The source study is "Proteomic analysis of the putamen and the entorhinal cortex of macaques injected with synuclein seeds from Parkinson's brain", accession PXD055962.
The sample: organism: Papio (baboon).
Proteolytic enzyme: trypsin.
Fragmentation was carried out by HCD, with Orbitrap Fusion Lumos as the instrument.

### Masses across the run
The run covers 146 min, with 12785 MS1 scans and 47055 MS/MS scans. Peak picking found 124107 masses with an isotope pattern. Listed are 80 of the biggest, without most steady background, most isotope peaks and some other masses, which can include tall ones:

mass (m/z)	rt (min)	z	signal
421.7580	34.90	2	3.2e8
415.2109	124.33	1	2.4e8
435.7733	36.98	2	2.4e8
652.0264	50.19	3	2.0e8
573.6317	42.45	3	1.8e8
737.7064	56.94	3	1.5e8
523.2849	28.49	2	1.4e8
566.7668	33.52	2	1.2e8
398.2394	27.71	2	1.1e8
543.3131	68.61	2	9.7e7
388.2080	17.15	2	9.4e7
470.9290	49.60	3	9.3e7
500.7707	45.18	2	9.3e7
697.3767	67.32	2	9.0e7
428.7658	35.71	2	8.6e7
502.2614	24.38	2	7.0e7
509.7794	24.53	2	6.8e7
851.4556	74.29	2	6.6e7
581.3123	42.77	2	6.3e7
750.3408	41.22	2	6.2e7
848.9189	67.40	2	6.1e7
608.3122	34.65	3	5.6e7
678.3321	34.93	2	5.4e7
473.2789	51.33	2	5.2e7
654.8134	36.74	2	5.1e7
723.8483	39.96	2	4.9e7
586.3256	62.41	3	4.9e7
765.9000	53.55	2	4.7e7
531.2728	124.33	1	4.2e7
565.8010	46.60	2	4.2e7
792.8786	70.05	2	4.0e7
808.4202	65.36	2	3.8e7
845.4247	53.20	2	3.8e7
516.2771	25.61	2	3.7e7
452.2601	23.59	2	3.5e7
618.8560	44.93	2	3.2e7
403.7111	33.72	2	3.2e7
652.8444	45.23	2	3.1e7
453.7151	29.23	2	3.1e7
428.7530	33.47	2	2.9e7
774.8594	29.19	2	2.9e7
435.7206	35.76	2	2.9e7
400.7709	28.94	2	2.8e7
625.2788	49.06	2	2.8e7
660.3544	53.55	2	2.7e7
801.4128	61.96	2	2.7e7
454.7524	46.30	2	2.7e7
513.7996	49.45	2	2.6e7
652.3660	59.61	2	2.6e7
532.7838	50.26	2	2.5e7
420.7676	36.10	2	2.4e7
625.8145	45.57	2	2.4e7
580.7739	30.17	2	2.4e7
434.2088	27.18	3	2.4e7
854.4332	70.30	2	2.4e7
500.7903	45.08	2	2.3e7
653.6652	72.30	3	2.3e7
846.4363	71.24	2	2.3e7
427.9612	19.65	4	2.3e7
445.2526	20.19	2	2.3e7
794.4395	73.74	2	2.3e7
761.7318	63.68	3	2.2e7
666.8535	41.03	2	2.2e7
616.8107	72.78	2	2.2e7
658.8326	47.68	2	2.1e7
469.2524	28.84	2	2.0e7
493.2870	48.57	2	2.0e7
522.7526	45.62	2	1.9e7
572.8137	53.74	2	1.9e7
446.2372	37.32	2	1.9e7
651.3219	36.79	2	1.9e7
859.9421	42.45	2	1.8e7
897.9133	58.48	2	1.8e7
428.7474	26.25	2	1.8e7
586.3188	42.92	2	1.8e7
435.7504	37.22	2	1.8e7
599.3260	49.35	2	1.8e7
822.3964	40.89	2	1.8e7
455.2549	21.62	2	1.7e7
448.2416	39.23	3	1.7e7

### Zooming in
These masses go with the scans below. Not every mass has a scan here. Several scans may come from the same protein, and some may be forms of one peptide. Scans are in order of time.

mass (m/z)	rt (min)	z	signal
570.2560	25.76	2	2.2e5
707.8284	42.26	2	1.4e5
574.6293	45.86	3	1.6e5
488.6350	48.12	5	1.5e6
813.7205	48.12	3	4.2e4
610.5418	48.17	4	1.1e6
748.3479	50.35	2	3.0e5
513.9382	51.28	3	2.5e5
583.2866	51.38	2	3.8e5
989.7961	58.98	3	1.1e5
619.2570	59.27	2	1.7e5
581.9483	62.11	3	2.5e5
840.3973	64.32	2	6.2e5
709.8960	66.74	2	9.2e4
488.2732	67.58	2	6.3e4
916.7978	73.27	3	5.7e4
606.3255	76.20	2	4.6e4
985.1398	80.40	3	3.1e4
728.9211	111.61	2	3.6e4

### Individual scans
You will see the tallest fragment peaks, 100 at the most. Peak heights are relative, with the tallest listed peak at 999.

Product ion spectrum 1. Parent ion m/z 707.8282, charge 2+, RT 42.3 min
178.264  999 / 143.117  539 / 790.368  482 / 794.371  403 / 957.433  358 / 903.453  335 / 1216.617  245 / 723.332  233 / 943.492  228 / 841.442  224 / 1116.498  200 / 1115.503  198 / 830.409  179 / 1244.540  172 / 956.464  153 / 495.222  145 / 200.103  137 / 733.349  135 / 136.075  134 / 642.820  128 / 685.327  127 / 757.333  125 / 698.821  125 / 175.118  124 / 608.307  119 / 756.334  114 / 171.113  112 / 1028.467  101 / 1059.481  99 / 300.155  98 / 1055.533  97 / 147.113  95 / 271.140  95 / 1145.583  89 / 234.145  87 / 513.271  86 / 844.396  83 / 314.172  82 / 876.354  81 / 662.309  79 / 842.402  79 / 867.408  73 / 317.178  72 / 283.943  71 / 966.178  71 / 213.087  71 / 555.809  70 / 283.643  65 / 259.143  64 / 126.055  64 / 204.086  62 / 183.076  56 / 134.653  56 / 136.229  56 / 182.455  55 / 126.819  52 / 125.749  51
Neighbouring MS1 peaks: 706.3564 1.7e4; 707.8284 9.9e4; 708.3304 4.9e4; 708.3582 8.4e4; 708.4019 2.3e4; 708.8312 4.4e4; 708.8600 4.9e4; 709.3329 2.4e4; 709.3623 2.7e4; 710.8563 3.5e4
Plausible peptides:
1. GIEGTYADLC[+57.0215]TSK: very strong
Assignments: [(136.075, "Imm-Y"), (143.117, "a2"), (147.113, "y1"), (171.113, "b2"), (234.145, "y2"), (300.155, "b3"), (317.178, "y3-H2O"), (495.222, "y4"), (608.307, "y5"), (698.821, "prec-H2O^2"), (723.332, "y6"), (794.371, "y7"), (957.433, "y8"), (1115.503, "y10"), (1116.498, "y10 M+1"), (1244.540, "y11")]

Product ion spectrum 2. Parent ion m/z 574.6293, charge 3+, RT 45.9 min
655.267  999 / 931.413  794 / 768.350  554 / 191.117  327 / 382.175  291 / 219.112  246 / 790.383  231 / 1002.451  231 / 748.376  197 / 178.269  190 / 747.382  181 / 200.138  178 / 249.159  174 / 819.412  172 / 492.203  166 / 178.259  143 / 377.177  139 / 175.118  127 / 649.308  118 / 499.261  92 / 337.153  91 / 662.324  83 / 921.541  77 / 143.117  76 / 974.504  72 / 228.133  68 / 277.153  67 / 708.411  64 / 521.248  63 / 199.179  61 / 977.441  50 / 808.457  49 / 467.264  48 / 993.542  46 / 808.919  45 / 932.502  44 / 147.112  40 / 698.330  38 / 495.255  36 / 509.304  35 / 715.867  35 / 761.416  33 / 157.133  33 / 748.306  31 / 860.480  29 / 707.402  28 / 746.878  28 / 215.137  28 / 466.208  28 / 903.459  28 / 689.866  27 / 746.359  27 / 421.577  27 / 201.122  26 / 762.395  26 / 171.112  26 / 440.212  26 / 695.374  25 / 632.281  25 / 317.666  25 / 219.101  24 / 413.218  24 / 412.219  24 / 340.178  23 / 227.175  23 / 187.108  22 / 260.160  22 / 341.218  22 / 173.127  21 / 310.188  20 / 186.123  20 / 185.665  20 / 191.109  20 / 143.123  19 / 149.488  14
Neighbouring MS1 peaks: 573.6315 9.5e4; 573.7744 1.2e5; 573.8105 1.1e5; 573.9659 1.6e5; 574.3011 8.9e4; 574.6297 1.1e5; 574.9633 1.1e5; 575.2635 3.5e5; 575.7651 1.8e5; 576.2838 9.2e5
Plausible peptides:
1. NRLDYQIAVQNMTR: moderate
Assignments: [(175.118, "y1"), (499.261, "b4"), (521.248, "y4"), (632.281, "y5-NH3"), (649.308, "y5"), (662.324, "b5"), (748.376, "y6"), (790.383, "b6"), (819.412, "y7"), (903.459, "b7"), (932.502, "y8"), (974.504, "b8")]

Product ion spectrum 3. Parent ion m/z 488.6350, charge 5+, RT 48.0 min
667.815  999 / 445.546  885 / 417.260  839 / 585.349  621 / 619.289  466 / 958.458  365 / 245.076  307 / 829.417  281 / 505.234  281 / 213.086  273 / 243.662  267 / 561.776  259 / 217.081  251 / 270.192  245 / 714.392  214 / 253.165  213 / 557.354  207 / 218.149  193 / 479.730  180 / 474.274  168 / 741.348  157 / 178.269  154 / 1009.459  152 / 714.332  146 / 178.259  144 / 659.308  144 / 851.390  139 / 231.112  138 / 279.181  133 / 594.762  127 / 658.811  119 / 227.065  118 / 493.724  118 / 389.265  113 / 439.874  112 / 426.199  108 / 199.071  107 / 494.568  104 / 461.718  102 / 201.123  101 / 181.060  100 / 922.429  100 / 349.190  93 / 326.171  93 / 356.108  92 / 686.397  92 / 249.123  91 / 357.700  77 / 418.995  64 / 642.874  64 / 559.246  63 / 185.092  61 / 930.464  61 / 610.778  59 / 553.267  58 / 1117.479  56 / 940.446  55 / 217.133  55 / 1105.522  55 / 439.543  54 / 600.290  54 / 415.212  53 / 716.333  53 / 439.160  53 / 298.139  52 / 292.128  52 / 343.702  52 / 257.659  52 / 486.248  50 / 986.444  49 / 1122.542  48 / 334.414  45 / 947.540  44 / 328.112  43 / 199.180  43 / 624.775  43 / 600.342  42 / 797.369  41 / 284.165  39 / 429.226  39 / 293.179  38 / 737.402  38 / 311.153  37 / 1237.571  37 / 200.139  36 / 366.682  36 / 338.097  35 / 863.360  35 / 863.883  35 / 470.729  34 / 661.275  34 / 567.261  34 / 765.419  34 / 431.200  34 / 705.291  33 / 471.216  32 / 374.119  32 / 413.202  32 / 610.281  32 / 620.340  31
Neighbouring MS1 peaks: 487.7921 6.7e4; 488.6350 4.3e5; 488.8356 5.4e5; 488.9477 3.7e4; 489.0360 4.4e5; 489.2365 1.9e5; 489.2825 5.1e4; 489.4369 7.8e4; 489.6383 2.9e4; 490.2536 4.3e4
Plausible peptides:
1. LRFPAEDEFPDLSAHNNHMAK: very strong
Assignments: [(185.092, "int PD-CO"), (200.139, "y2-H2O"), (201.123, "y2-NH3"), (213.086, "int PD"), (217.081, "int ED-CO"), (218.149, "y2"), (227.065, "int ED-H2O"), (245.076, "int ED"), (253.165, "b2-NH3"), (257.659, "b4^2"), (270.192, "b2"), (293.179, "b5^2"), (298.139, "int PAE"), (326.171, "int PDL"), (349.190, "y3"), (356.108, "int EDE-H2O"), (357.700, "b6^2"), (374.119, "int EDE"), (389.265, "a3"), (413.202, "int PDLS"), (415.212, "b7^2"), (417.260, "b3"), (426.199, "y7^2"), (445.546, "y12^3"), (461.718, "y8^2"), (470.729, "b8-H2O^2"), (471.216, "b8-NH3^2"), (479.730, "b8^2"), (486.248, "y4"), (494.568, "y13^3"), (505.234, "y9^2"), (553.267, "b9^2"), (557.354, "a5"), (561.776, "y10^2"), (585.349, "b5"), (600.290, "y5"), (610.281, "y11-H2O^2"), (610.778, "y11-NH3^2"), (619.289, "y11^2"), (658.811, "y12-H2O^2"), (659.308, "b11^2"), (667.815, "y12^2"), (686.397, "a6"), (714.332, "y6"), (714.392, "b6"), (741.348, "y13^2"), (829.417, "b7"), (851.390, "y7"), (922.429, "y8"), (930.464, "a8"), (940.446, "b8-H2O"), (958.458, "b8"), (1009.459, "y9"), (1105.522, "b9"), (1122.542, "y10"), (1237.571, "y11")]

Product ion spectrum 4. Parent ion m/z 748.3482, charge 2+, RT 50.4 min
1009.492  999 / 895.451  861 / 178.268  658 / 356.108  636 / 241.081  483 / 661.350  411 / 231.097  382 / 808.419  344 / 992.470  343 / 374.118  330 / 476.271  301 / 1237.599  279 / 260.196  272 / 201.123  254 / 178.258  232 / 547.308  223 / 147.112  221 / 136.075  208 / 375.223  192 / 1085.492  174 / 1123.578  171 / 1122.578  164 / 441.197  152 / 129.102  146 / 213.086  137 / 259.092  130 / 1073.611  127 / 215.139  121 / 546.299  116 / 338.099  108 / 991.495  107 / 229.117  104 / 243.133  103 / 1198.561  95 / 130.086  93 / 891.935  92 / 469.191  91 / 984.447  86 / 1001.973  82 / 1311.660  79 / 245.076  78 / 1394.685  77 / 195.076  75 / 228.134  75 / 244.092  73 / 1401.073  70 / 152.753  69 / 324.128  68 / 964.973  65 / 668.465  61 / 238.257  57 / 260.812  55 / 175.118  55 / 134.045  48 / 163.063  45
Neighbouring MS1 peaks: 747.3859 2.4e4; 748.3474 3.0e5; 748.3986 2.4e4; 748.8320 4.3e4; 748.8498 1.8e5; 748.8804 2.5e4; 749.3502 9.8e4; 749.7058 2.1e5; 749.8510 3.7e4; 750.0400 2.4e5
Plausible peptides:
1. EEDLNSFNATDLK: very strong
Assignments: [(129.102, "y1-H2O"), (130.086, "y1-NH3"), (147.112, "y1"), (201.123, "int DL-CO"), (228.134, "int LN"), (229.117, "int DL"), (231.097, "a2"), (241.081, "b2-H2O"), (245.076, "int ED"), (259.092, "b2"), (260.196, "y2"), (356.108, "b3-H2O"), (374.118, "b3"), (375.223, "y3"), (469.191, "b4-H2O"), (476.271, "y4"), (547.308, "y5"), (661.350, "y6"), (808.419, "y7"), (895.451, "y8"), (992.470, "y9-NH3"), (1009.492, "y9"), (1122.578, "y10"), (1123.578, "y10 M+1"), (1237.599, "y11")]

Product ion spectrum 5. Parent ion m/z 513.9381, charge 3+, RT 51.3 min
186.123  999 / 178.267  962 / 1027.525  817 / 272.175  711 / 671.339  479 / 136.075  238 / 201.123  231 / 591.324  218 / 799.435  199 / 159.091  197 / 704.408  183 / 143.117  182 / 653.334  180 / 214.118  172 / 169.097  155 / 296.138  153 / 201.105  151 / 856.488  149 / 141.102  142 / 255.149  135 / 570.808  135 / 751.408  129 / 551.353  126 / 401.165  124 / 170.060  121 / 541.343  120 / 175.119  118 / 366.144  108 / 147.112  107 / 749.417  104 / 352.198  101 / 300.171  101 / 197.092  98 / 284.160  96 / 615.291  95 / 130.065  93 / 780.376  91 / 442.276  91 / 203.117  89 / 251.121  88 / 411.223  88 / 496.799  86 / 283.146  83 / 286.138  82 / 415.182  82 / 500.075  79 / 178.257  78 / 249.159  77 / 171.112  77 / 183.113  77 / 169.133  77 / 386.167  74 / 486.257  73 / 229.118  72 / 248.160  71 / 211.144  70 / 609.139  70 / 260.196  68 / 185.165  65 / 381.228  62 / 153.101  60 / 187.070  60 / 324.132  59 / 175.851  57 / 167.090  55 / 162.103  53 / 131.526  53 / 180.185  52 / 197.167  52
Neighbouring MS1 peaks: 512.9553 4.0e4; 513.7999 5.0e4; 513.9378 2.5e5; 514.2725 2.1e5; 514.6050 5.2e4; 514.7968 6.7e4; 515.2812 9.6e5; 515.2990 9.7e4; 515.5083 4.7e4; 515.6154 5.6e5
Plausible peptides:
1. NVWIPMKPYYTK: very strong
Assignments: [(136.075, "Imm-Y"), (147.112, "y1"), (159.091, "Imm-W"), (186.123, "a2"), (197.092, "b2-NH3"), (214.118, "b2"), (248.160, "y2"), (411.223, "y3"), (570.808, "y9^2"), (653.334, "y5-H2O"), (671.339, "y5"), (780.376, "int PMKPYY"), (799.435, "y6"), (1027.525, "y8")]

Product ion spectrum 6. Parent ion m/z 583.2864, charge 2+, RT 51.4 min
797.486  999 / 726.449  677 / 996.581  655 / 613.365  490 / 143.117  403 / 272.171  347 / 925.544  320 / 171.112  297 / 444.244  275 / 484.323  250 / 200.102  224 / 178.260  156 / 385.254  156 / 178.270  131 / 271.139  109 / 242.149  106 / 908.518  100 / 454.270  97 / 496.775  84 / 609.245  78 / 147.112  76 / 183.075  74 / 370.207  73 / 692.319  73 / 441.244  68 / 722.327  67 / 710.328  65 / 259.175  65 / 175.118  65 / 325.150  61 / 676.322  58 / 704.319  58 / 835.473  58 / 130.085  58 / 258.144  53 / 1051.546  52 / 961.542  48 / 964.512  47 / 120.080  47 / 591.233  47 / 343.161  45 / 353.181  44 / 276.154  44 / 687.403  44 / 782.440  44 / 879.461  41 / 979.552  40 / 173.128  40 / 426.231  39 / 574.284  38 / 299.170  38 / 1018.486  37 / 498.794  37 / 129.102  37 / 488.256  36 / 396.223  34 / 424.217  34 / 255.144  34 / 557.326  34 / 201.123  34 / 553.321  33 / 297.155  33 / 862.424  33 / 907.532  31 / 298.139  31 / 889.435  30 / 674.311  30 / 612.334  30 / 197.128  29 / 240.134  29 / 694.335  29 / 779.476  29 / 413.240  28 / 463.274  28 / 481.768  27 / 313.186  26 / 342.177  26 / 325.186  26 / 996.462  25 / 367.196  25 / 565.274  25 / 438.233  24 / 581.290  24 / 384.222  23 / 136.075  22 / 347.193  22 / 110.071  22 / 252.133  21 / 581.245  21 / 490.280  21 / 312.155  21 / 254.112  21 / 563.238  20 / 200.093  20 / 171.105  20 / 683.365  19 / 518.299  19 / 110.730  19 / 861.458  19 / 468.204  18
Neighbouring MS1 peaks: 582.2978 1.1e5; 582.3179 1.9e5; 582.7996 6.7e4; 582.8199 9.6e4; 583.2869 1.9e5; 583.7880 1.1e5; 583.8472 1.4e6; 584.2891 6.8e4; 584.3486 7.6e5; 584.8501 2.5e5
Plausible peptides:
1. LANAAGFNMEK: strong
Assignments: [(120.080, "Imm-F"), (129.102, "y1-H2O"), (130.085, "y1-NH3"), (147.112, "y1"), (258.144, "y2-H2O"), (276.154, "y2"), (299.170, "b3"), (353.181, "b4-NH3"), (370.207, "b4"), (424.217, "b5-NH3"), (441.244, "b5"), (574.284, "prec-H2O^2")]
Probably co-isolated: AVAQALEVIPR, 2+, precursor 583.85. Ions: b2 171.112, y1 175.118, b3 242.149, y2 272.171, y3 385.254, y4 484.323, y5 613.365, b7 683.365, y6 726.449, b8 782.440, y7 797.486, y8 925.544, y9 996.581

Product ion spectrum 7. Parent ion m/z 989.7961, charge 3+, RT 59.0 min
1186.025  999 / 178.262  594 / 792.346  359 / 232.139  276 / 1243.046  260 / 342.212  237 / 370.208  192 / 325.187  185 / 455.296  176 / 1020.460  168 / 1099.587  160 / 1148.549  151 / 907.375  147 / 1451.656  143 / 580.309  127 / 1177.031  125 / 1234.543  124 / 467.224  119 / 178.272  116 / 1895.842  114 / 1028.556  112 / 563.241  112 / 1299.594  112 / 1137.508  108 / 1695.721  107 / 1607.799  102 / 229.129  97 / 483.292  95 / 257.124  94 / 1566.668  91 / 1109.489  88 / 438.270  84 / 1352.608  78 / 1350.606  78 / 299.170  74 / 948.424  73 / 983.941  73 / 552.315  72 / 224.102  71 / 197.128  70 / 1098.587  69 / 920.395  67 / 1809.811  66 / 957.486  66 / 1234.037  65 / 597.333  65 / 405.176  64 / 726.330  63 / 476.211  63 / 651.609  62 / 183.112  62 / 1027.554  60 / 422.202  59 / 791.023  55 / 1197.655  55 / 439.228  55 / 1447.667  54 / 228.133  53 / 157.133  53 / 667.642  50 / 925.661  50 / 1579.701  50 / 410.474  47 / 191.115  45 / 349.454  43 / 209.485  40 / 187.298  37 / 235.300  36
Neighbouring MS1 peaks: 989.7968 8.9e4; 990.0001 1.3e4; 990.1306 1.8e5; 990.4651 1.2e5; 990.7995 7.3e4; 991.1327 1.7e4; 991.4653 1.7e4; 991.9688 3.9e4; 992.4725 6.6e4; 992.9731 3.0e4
Plausible peptides:
1. LGAGALNPGSYASLEDTSDKLDGTASEDGR: very strong
Assignments: [(228.133, "int LN"), (232.139, "y2"), (257.124, "int GAGA"), (299.170, "b4"), (325.187, "int LNP"), (342.212, "a5"), (370.208, "b5"), (405.176, "int PGSY"), (455.296, "a6"), (476.211, "y4"), (483.292, "b6"), (563.241, "y5"), (580.309, "b7-NH3"), (597.333, "b7"), (726.330, "y14^2"), (792.346, "y8"), (907.375, "y9"), (948.424, "y18^2"), (983.941, "y19^2"), (1020.460, "y10"), (1137.508, "y22^2"), (1148.549, "y11"), (1177.031, "y23-H2O^2"), (1186.025, "y23^2"), (1234.037, "y24-H2O^2"), (1234.543, "y24-NH3^2"), (1243.046, "y24^2"), (1299.594, "y25^2"), (1350.606, "y13"), (1451.656, "y14"), (1566.668, "y15"), (1695.721, "y16"), (1895.842, "y18")]

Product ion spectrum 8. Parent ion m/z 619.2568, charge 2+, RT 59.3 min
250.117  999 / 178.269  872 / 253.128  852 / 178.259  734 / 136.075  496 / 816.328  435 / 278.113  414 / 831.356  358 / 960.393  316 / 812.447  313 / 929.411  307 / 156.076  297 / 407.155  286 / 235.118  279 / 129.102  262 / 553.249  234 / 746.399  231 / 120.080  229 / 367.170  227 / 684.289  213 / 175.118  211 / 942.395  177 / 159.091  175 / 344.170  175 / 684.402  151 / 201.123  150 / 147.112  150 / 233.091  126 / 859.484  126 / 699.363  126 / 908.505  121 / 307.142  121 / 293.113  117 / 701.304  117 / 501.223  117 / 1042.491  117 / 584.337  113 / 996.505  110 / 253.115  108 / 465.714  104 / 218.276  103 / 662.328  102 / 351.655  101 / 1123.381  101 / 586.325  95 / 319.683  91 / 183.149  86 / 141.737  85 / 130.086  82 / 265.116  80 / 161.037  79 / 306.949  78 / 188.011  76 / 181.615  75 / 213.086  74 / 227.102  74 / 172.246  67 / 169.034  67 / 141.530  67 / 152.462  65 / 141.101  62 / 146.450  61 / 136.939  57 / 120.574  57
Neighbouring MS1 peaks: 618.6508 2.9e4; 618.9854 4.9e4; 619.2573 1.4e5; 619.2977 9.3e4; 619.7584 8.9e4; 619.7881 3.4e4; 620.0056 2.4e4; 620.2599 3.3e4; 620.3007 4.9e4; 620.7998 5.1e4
Plausible peptides:
1. NYEFMWNPH: very strong
Assignments: [(120.080, "Imm-F"), (136.075, "Imm-Y"), (156.076, "y1"), (159.091, "Imm-W"), (235.118, "y2-H2O"), (250.117, "a2"), (253.128, "y2"), (265.116, "int YE-CO"), (278.113, "b2"), (293.113, "int YE"), (367.170, "y3"), (407.155, "b3"), (553.249, "y4"), (684.289, "y5"), (831.356, "y6"), (942.395, "y7-H2O"), (960.393, "y7")]

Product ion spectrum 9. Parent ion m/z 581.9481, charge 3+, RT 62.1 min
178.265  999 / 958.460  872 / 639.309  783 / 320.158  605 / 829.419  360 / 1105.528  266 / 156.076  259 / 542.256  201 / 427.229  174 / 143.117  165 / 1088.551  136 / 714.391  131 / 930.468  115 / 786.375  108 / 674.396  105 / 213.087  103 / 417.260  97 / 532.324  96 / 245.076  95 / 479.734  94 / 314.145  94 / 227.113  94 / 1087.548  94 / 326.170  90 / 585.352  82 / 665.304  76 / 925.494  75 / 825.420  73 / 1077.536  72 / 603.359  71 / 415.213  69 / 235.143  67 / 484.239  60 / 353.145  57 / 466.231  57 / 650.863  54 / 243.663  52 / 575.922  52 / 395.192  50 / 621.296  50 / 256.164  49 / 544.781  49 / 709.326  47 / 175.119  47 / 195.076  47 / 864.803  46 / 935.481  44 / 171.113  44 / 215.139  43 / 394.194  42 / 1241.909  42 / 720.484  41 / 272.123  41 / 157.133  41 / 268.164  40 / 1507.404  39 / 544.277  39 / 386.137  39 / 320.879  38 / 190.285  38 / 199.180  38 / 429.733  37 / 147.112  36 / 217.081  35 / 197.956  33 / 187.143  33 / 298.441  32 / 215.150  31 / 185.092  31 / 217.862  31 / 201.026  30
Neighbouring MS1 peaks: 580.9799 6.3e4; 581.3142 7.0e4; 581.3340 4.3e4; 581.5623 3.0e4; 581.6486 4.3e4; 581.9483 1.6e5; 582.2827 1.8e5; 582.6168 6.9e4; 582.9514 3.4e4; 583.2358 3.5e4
Compared with scan 3, the neutral mass is about 695.32 Da lighter. Shared peaks include that scan's b3, b5, b6, b7, b7^2, b8, b8^2 and b9. Shifted by that mass: that scan's y7 to 156.076 (y1 here), y8 to 227.113 (y2 here), y9 to 314.145 (y3 here), y10 to 427.229 (y4 here), y11 to 542.256 (y5 here).
Plausible peptides:
1. LRFPAEDEFPDLSAH: very strong
Assignments: [(156.076, "y1"), (185.092, "int PD-CO"), (213.087, "int PD"), (217.081, "int ED-CO"), (227.113, "y2"), (245.076, "int ED"), (314.145, "y3"), (320.158, "y6^2"), (326.170, "int PDL"), (415.213, "b7^2"), (417.260, "b3"), (427.229, "y4"), (479.734, "b8^2"), (484.239, "int PDLSA"), (542.256, "y5"), (585.352, "b5"), (621.296, "y6-H2O"), (639.309, "y6"), (714.391, "b6"), (786.375, "y7"), (829.419, "b7"), (930.468, "a8"), (958.460, "b8"), (1077.536, "a9"), (1105.528, "b9")]

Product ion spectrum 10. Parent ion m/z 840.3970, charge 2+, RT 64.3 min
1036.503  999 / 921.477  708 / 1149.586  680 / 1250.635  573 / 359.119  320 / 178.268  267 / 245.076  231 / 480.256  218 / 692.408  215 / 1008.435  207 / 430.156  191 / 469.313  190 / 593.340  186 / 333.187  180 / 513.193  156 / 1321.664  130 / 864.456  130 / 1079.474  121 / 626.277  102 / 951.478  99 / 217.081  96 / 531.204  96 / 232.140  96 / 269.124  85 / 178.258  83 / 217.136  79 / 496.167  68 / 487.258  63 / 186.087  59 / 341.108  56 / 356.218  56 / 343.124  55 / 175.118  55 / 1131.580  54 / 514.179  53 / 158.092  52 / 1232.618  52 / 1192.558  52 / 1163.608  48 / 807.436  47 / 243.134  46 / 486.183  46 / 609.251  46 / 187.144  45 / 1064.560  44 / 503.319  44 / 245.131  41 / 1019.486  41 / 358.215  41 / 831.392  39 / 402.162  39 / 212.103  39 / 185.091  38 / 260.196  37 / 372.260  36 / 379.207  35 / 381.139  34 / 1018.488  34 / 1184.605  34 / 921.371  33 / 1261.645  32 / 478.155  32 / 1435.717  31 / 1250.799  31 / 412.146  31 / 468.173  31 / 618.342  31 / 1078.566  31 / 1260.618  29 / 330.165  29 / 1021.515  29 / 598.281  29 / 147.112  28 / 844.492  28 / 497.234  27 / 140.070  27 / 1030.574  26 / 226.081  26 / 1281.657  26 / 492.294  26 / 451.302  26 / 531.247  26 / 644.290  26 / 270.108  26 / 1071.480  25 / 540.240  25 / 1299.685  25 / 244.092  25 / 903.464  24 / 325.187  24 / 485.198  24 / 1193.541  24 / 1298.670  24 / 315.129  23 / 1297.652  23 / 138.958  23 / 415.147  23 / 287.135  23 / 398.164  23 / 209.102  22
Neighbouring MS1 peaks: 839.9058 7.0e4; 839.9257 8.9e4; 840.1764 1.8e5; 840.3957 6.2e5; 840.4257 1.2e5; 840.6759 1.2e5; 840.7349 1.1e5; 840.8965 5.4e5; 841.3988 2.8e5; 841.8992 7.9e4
Plausible peptides:
1. DENATLDGGDVLFTGR: very strong
Assignments: [(158.092, "y1-NH3"), (175.118, "y1"), (186.087, "int NA"), (217.081, "a2"), (226.081, "int EN-H2O"), (232.140, "y2"), (244.092, "int EN"), (245.076, "b2"), (269.124, "int NAT-H2O"), (287.135, "int NAT"), (315.129, "int ENA"), (330.165, "int TLD"), (333.187, "y3"), (341.108, "b3-H2O"), (359.119, "b3"), (402.162, "a4"), (412.146, "b4-H2O"), (430.156, "b4"), (480.256, "y4"), (513.193, "b5-H2O"), (514.179, "b5-NH3"), (531.204, "b5"), (593.340, "y5"), (626.277, "b6-H2O"), (644.290, "b6"), (692.408, "y6"), (807.436, "y7"), (831.392, "prec-H2O^2"), (864.456, "y8"), (903.464, "y9-H2O"), (921.477, "y9"), (1018.488, "y10-H2O"), (1019.486, "y10-NH3"), (1036.503, "y10"), (1131.580, "y11-H2O"), (1149.586, "y11"), (1232.618, "y12-H2O"), (1250.635, "y12"), (1321.664, "y13"), (1435.717, "y14")]
Probably co-isolated: MILEIAPTSDNDFGR, 2+, precursor 839.91. Ions: b2 245.131, b3 358.215, y3 379.207, b4 487.258, y9 1008.435, y10 1079.474, y11 1192.558

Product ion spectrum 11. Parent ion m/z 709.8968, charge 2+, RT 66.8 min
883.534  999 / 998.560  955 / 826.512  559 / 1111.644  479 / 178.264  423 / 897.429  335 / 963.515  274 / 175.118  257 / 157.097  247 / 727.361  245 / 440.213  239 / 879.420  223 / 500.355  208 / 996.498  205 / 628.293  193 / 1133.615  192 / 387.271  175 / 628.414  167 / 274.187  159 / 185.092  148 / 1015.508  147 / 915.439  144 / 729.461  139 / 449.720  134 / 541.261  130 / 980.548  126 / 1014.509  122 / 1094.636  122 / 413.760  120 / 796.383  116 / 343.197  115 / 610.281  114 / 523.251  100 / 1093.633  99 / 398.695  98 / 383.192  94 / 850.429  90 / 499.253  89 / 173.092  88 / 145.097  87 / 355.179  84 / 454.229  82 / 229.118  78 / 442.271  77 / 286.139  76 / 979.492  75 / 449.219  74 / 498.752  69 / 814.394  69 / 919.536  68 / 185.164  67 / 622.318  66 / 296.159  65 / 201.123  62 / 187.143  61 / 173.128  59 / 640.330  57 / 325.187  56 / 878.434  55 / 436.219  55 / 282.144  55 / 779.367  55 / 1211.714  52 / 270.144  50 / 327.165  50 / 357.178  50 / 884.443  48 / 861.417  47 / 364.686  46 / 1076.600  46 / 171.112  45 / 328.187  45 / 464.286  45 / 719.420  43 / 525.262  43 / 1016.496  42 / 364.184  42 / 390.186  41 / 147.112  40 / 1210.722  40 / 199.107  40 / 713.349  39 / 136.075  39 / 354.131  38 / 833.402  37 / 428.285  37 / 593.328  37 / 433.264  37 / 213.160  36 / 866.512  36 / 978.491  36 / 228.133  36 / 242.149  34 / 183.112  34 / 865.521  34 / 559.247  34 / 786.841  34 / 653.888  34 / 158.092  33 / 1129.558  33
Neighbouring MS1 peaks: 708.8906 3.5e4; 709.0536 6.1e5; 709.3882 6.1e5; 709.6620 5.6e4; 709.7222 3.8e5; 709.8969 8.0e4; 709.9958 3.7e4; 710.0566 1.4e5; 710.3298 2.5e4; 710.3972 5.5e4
Plausible peptides:
1. TALGIIQEEGFLK: strong
Assignments: [(145.097, "a2"), (147.112, "y1"), (173.092, "b2"), (325.187, "b4-H2O"), (343.197, "b4"), (464.286, "y4"), (593.328, "y5"), (833.402, "y7-NH3"), (850.429, "y7"), (963.515, "y8"), (1076.600, "y9"), (1133.615, "y10")]
Probably co-isolated: SPPTSASVSTVIDGPTQILVR, 3+, precursor 709.05. Ions: y1 175.118, b2 185.092, y2 274.187, b3 282.144, b4 383.192, y3 387.271, y4 500.355, b6 541.261, b7 628.293, y5 628.414, b8 727.361, y6 729.461, b9 814.394, y7 826.512, y8 883.534, b10 915.439, y9 998.560, b11 1014.509, y10 1111.644

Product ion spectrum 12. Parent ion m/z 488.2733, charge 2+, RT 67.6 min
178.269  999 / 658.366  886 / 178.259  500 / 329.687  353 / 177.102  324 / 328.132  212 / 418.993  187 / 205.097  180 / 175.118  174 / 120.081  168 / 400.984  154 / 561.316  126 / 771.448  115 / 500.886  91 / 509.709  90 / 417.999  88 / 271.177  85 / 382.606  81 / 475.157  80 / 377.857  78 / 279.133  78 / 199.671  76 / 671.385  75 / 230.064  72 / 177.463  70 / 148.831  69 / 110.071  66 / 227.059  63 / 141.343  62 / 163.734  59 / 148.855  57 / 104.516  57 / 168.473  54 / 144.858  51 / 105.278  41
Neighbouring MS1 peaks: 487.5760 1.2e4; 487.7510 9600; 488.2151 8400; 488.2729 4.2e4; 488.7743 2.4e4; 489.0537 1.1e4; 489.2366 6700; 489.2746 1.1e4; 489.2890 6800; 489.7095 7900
Plausible peptides:
1. GFLPSWLR: very strong
Assignments: [(120.081, "Imm-F"), (175.118, "y1"), (177.102, "a2"), (205.097, "b2"), (271.177, "y2-NH3"), (329.687, "y5^2"), (561.316, "y4"), (658.366, "y5"), (771.448, "y6")]

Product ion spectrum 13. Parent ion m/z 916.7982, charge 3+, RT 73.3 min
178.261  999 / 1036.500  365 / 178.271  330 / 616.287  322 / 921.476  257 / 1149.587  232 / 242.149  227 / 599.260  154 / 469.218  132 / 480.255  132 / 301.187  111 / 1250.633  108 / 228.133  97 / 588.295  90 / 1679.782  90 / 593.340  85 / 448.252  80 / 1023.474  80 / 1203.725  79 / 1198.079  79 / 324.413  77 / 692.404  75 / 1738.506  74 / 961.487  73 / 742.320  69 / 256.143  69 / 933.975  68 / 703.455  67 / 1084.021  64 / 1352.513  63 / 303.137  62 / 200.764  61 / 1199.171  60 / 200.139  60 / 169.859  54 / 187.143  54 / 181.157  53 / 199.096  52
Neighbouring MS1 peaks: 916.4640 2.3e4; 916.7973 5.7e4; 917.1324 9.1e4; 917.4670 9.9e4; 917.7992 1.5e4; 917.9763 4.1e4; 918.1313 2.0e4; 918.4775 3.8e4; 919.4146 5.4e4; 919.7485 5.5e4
Against scan 10, the neutral mass is about 1068.59 Da heavier. Recurring here: that scan's y4, y5, y6, y9, y10, y11 and y12.
Plausible peptides:
1. LQLNIVEMKDENATLDGGDVLFTGR: strong
Assignments: [(242.149, "b2"), (480.255, "y4"), (593.340, "y5"), (692.404, "y6"), (921.476, "y9"), (1036.500, "y10"), (1084.021, "y20^2"), (1149.587, "y11"), (1250.633, "y12"), (1679.782, "y16")]

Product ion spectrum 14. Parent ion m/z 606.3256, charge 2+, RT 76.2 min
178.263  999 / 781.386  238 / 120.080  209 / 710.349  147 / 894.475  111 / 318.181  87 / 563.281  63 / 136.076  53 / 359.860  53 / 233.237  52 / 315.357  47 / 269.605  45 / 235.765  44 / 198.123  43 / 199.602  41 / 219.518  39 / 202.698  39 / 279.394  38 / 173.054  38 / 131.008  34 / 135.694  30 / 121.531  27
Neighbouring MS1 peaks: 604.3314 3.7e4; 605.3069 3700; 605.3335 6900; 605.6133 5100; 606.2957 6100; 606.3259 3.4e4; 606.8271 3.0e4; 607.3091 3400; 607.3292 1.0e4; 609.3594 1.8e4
Plausible peptides:
1. GIFLAFGPDFK: strong
Assignments: [(120.080, "Imm-F"), (318.181, "b3"), (563.281, "y5"), (710.349, "y6"), (781.386, "y7"), (894.475, "y8")]

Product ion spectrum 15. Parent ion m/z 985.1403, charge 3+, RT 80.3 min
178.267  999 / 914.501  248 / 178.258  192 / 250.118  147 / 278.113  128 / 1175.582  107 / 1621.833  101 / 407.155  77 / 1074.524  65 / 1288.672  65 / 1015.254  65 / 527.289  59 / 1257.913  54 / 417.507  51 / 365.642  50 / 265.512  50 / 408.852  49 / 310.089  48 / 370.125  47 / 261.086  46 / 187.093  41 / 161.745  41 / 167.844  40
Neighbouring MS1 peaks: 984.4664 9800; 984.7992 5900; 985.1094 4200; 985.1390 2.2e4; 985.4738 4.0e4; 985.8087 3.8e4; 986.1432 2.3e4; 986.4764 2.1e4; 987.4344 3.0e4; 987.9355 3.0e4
Plausible peptides:
1. NYEFMWNPHLGYILTC[+57.0215]PSNLGTGLR: strong
Assignments: [(250.118, "a2"), (261.086, "b2-NH3"), (278.113, "b2"), (407.155, "b3"), (914.501, "y9"), (1074.524, "y10"), (1175.582, "y11"), (1288.672, "y12"), (1621.833, "y15")]

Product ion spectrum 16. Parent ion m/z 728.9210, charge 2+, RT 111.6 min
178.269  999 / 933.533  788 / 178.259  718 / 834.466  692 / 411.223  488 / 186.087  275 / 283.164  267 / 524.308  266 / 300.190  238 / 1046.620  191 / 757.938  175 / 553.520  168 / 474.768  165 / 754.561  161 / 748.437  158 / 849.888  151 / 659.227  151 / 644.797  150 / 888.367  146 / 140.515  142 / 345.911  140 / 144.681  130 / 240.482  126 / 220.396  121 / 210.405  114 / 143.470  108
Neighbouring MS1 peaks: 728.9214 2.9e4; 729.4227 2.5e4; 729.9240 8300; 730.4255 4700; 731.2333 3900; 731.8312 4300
Plausible peptides: no peptide assigned

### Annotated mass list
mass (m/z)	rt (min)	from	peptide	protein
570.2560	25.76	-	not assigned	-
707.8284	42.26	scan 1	GIEGTYADLC[+57.0215]TSK	ACSL6
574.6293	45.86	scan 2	NRLDYQIAVQNMTR (uncertain)	-
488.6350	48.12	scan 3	LRFPAEDEFPDLSAHNNHMAK	CKB
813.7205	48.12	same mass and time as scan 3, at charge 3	LRFPAEDEFPDLSAHNNHMAK	CKB
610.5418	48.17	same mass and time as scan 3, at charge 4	LRFPAEDEFPDLSAHNNHMAK	CKB
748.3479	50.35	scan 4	EEDLNSFNATDLK	LTA4H
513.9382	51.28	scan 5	NVWIPMKPYYTK	ATP synthase membrane subunit 6.8PL (A0A2I3LZU9)
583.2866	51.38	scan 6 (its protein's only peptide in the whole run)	LANAAGFNMEK	LACC1 (rests on one peptide)
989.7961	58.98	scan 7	LGAGALNPGSYASLEDTSDKLDGTASEDGR	CLASP2
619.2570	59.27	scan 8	NYEFMWNPH	CKB
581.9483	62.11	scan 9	LRFPAEDEFPDLSAH	CKB
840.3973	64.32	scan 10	DENATLDGGDVLFTGR	Uncharacterized protein (A0A2I3LYP1)
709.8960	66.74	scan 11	TALGIIQEEGFLK	SLC25A27
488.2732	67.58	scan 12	GFLPSWLR	SLC25A27
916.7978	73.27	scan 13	LQLNIVEMKDENATLDGGDVLFTGR	Uncharacterized protein (A0A2I3LYP1)
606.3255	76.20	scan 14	GIFLAFGPDFK	ENPP6
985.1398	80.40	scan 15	NYEFMWNPHLGYILTC[+57.0215]PSNLGTGLR	CKB
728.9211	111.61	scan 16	not assigned	-

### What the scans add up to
- Scans 3, 8, 9 and 15: 4 peptides of Creatine kinase B-type (CKB, A0A096NJY5, Papio anubis). These scans cover residues 24-44 and 280-304 of its 393 residues.
- Scans 10 and 13: 2 peptides of Uncharacterized protein (A0A2I3LYP1, Papio anubis). These scans cover residues 112-136 of its 285 residues.
- Scans 11 and 12: 2 peptides of Mitochondrial uncoupling protein 4 (SLC25A27, A0A096NIT2, Papio anubis). These scans cover residues 73-85 and 291-298 of its 322 residues.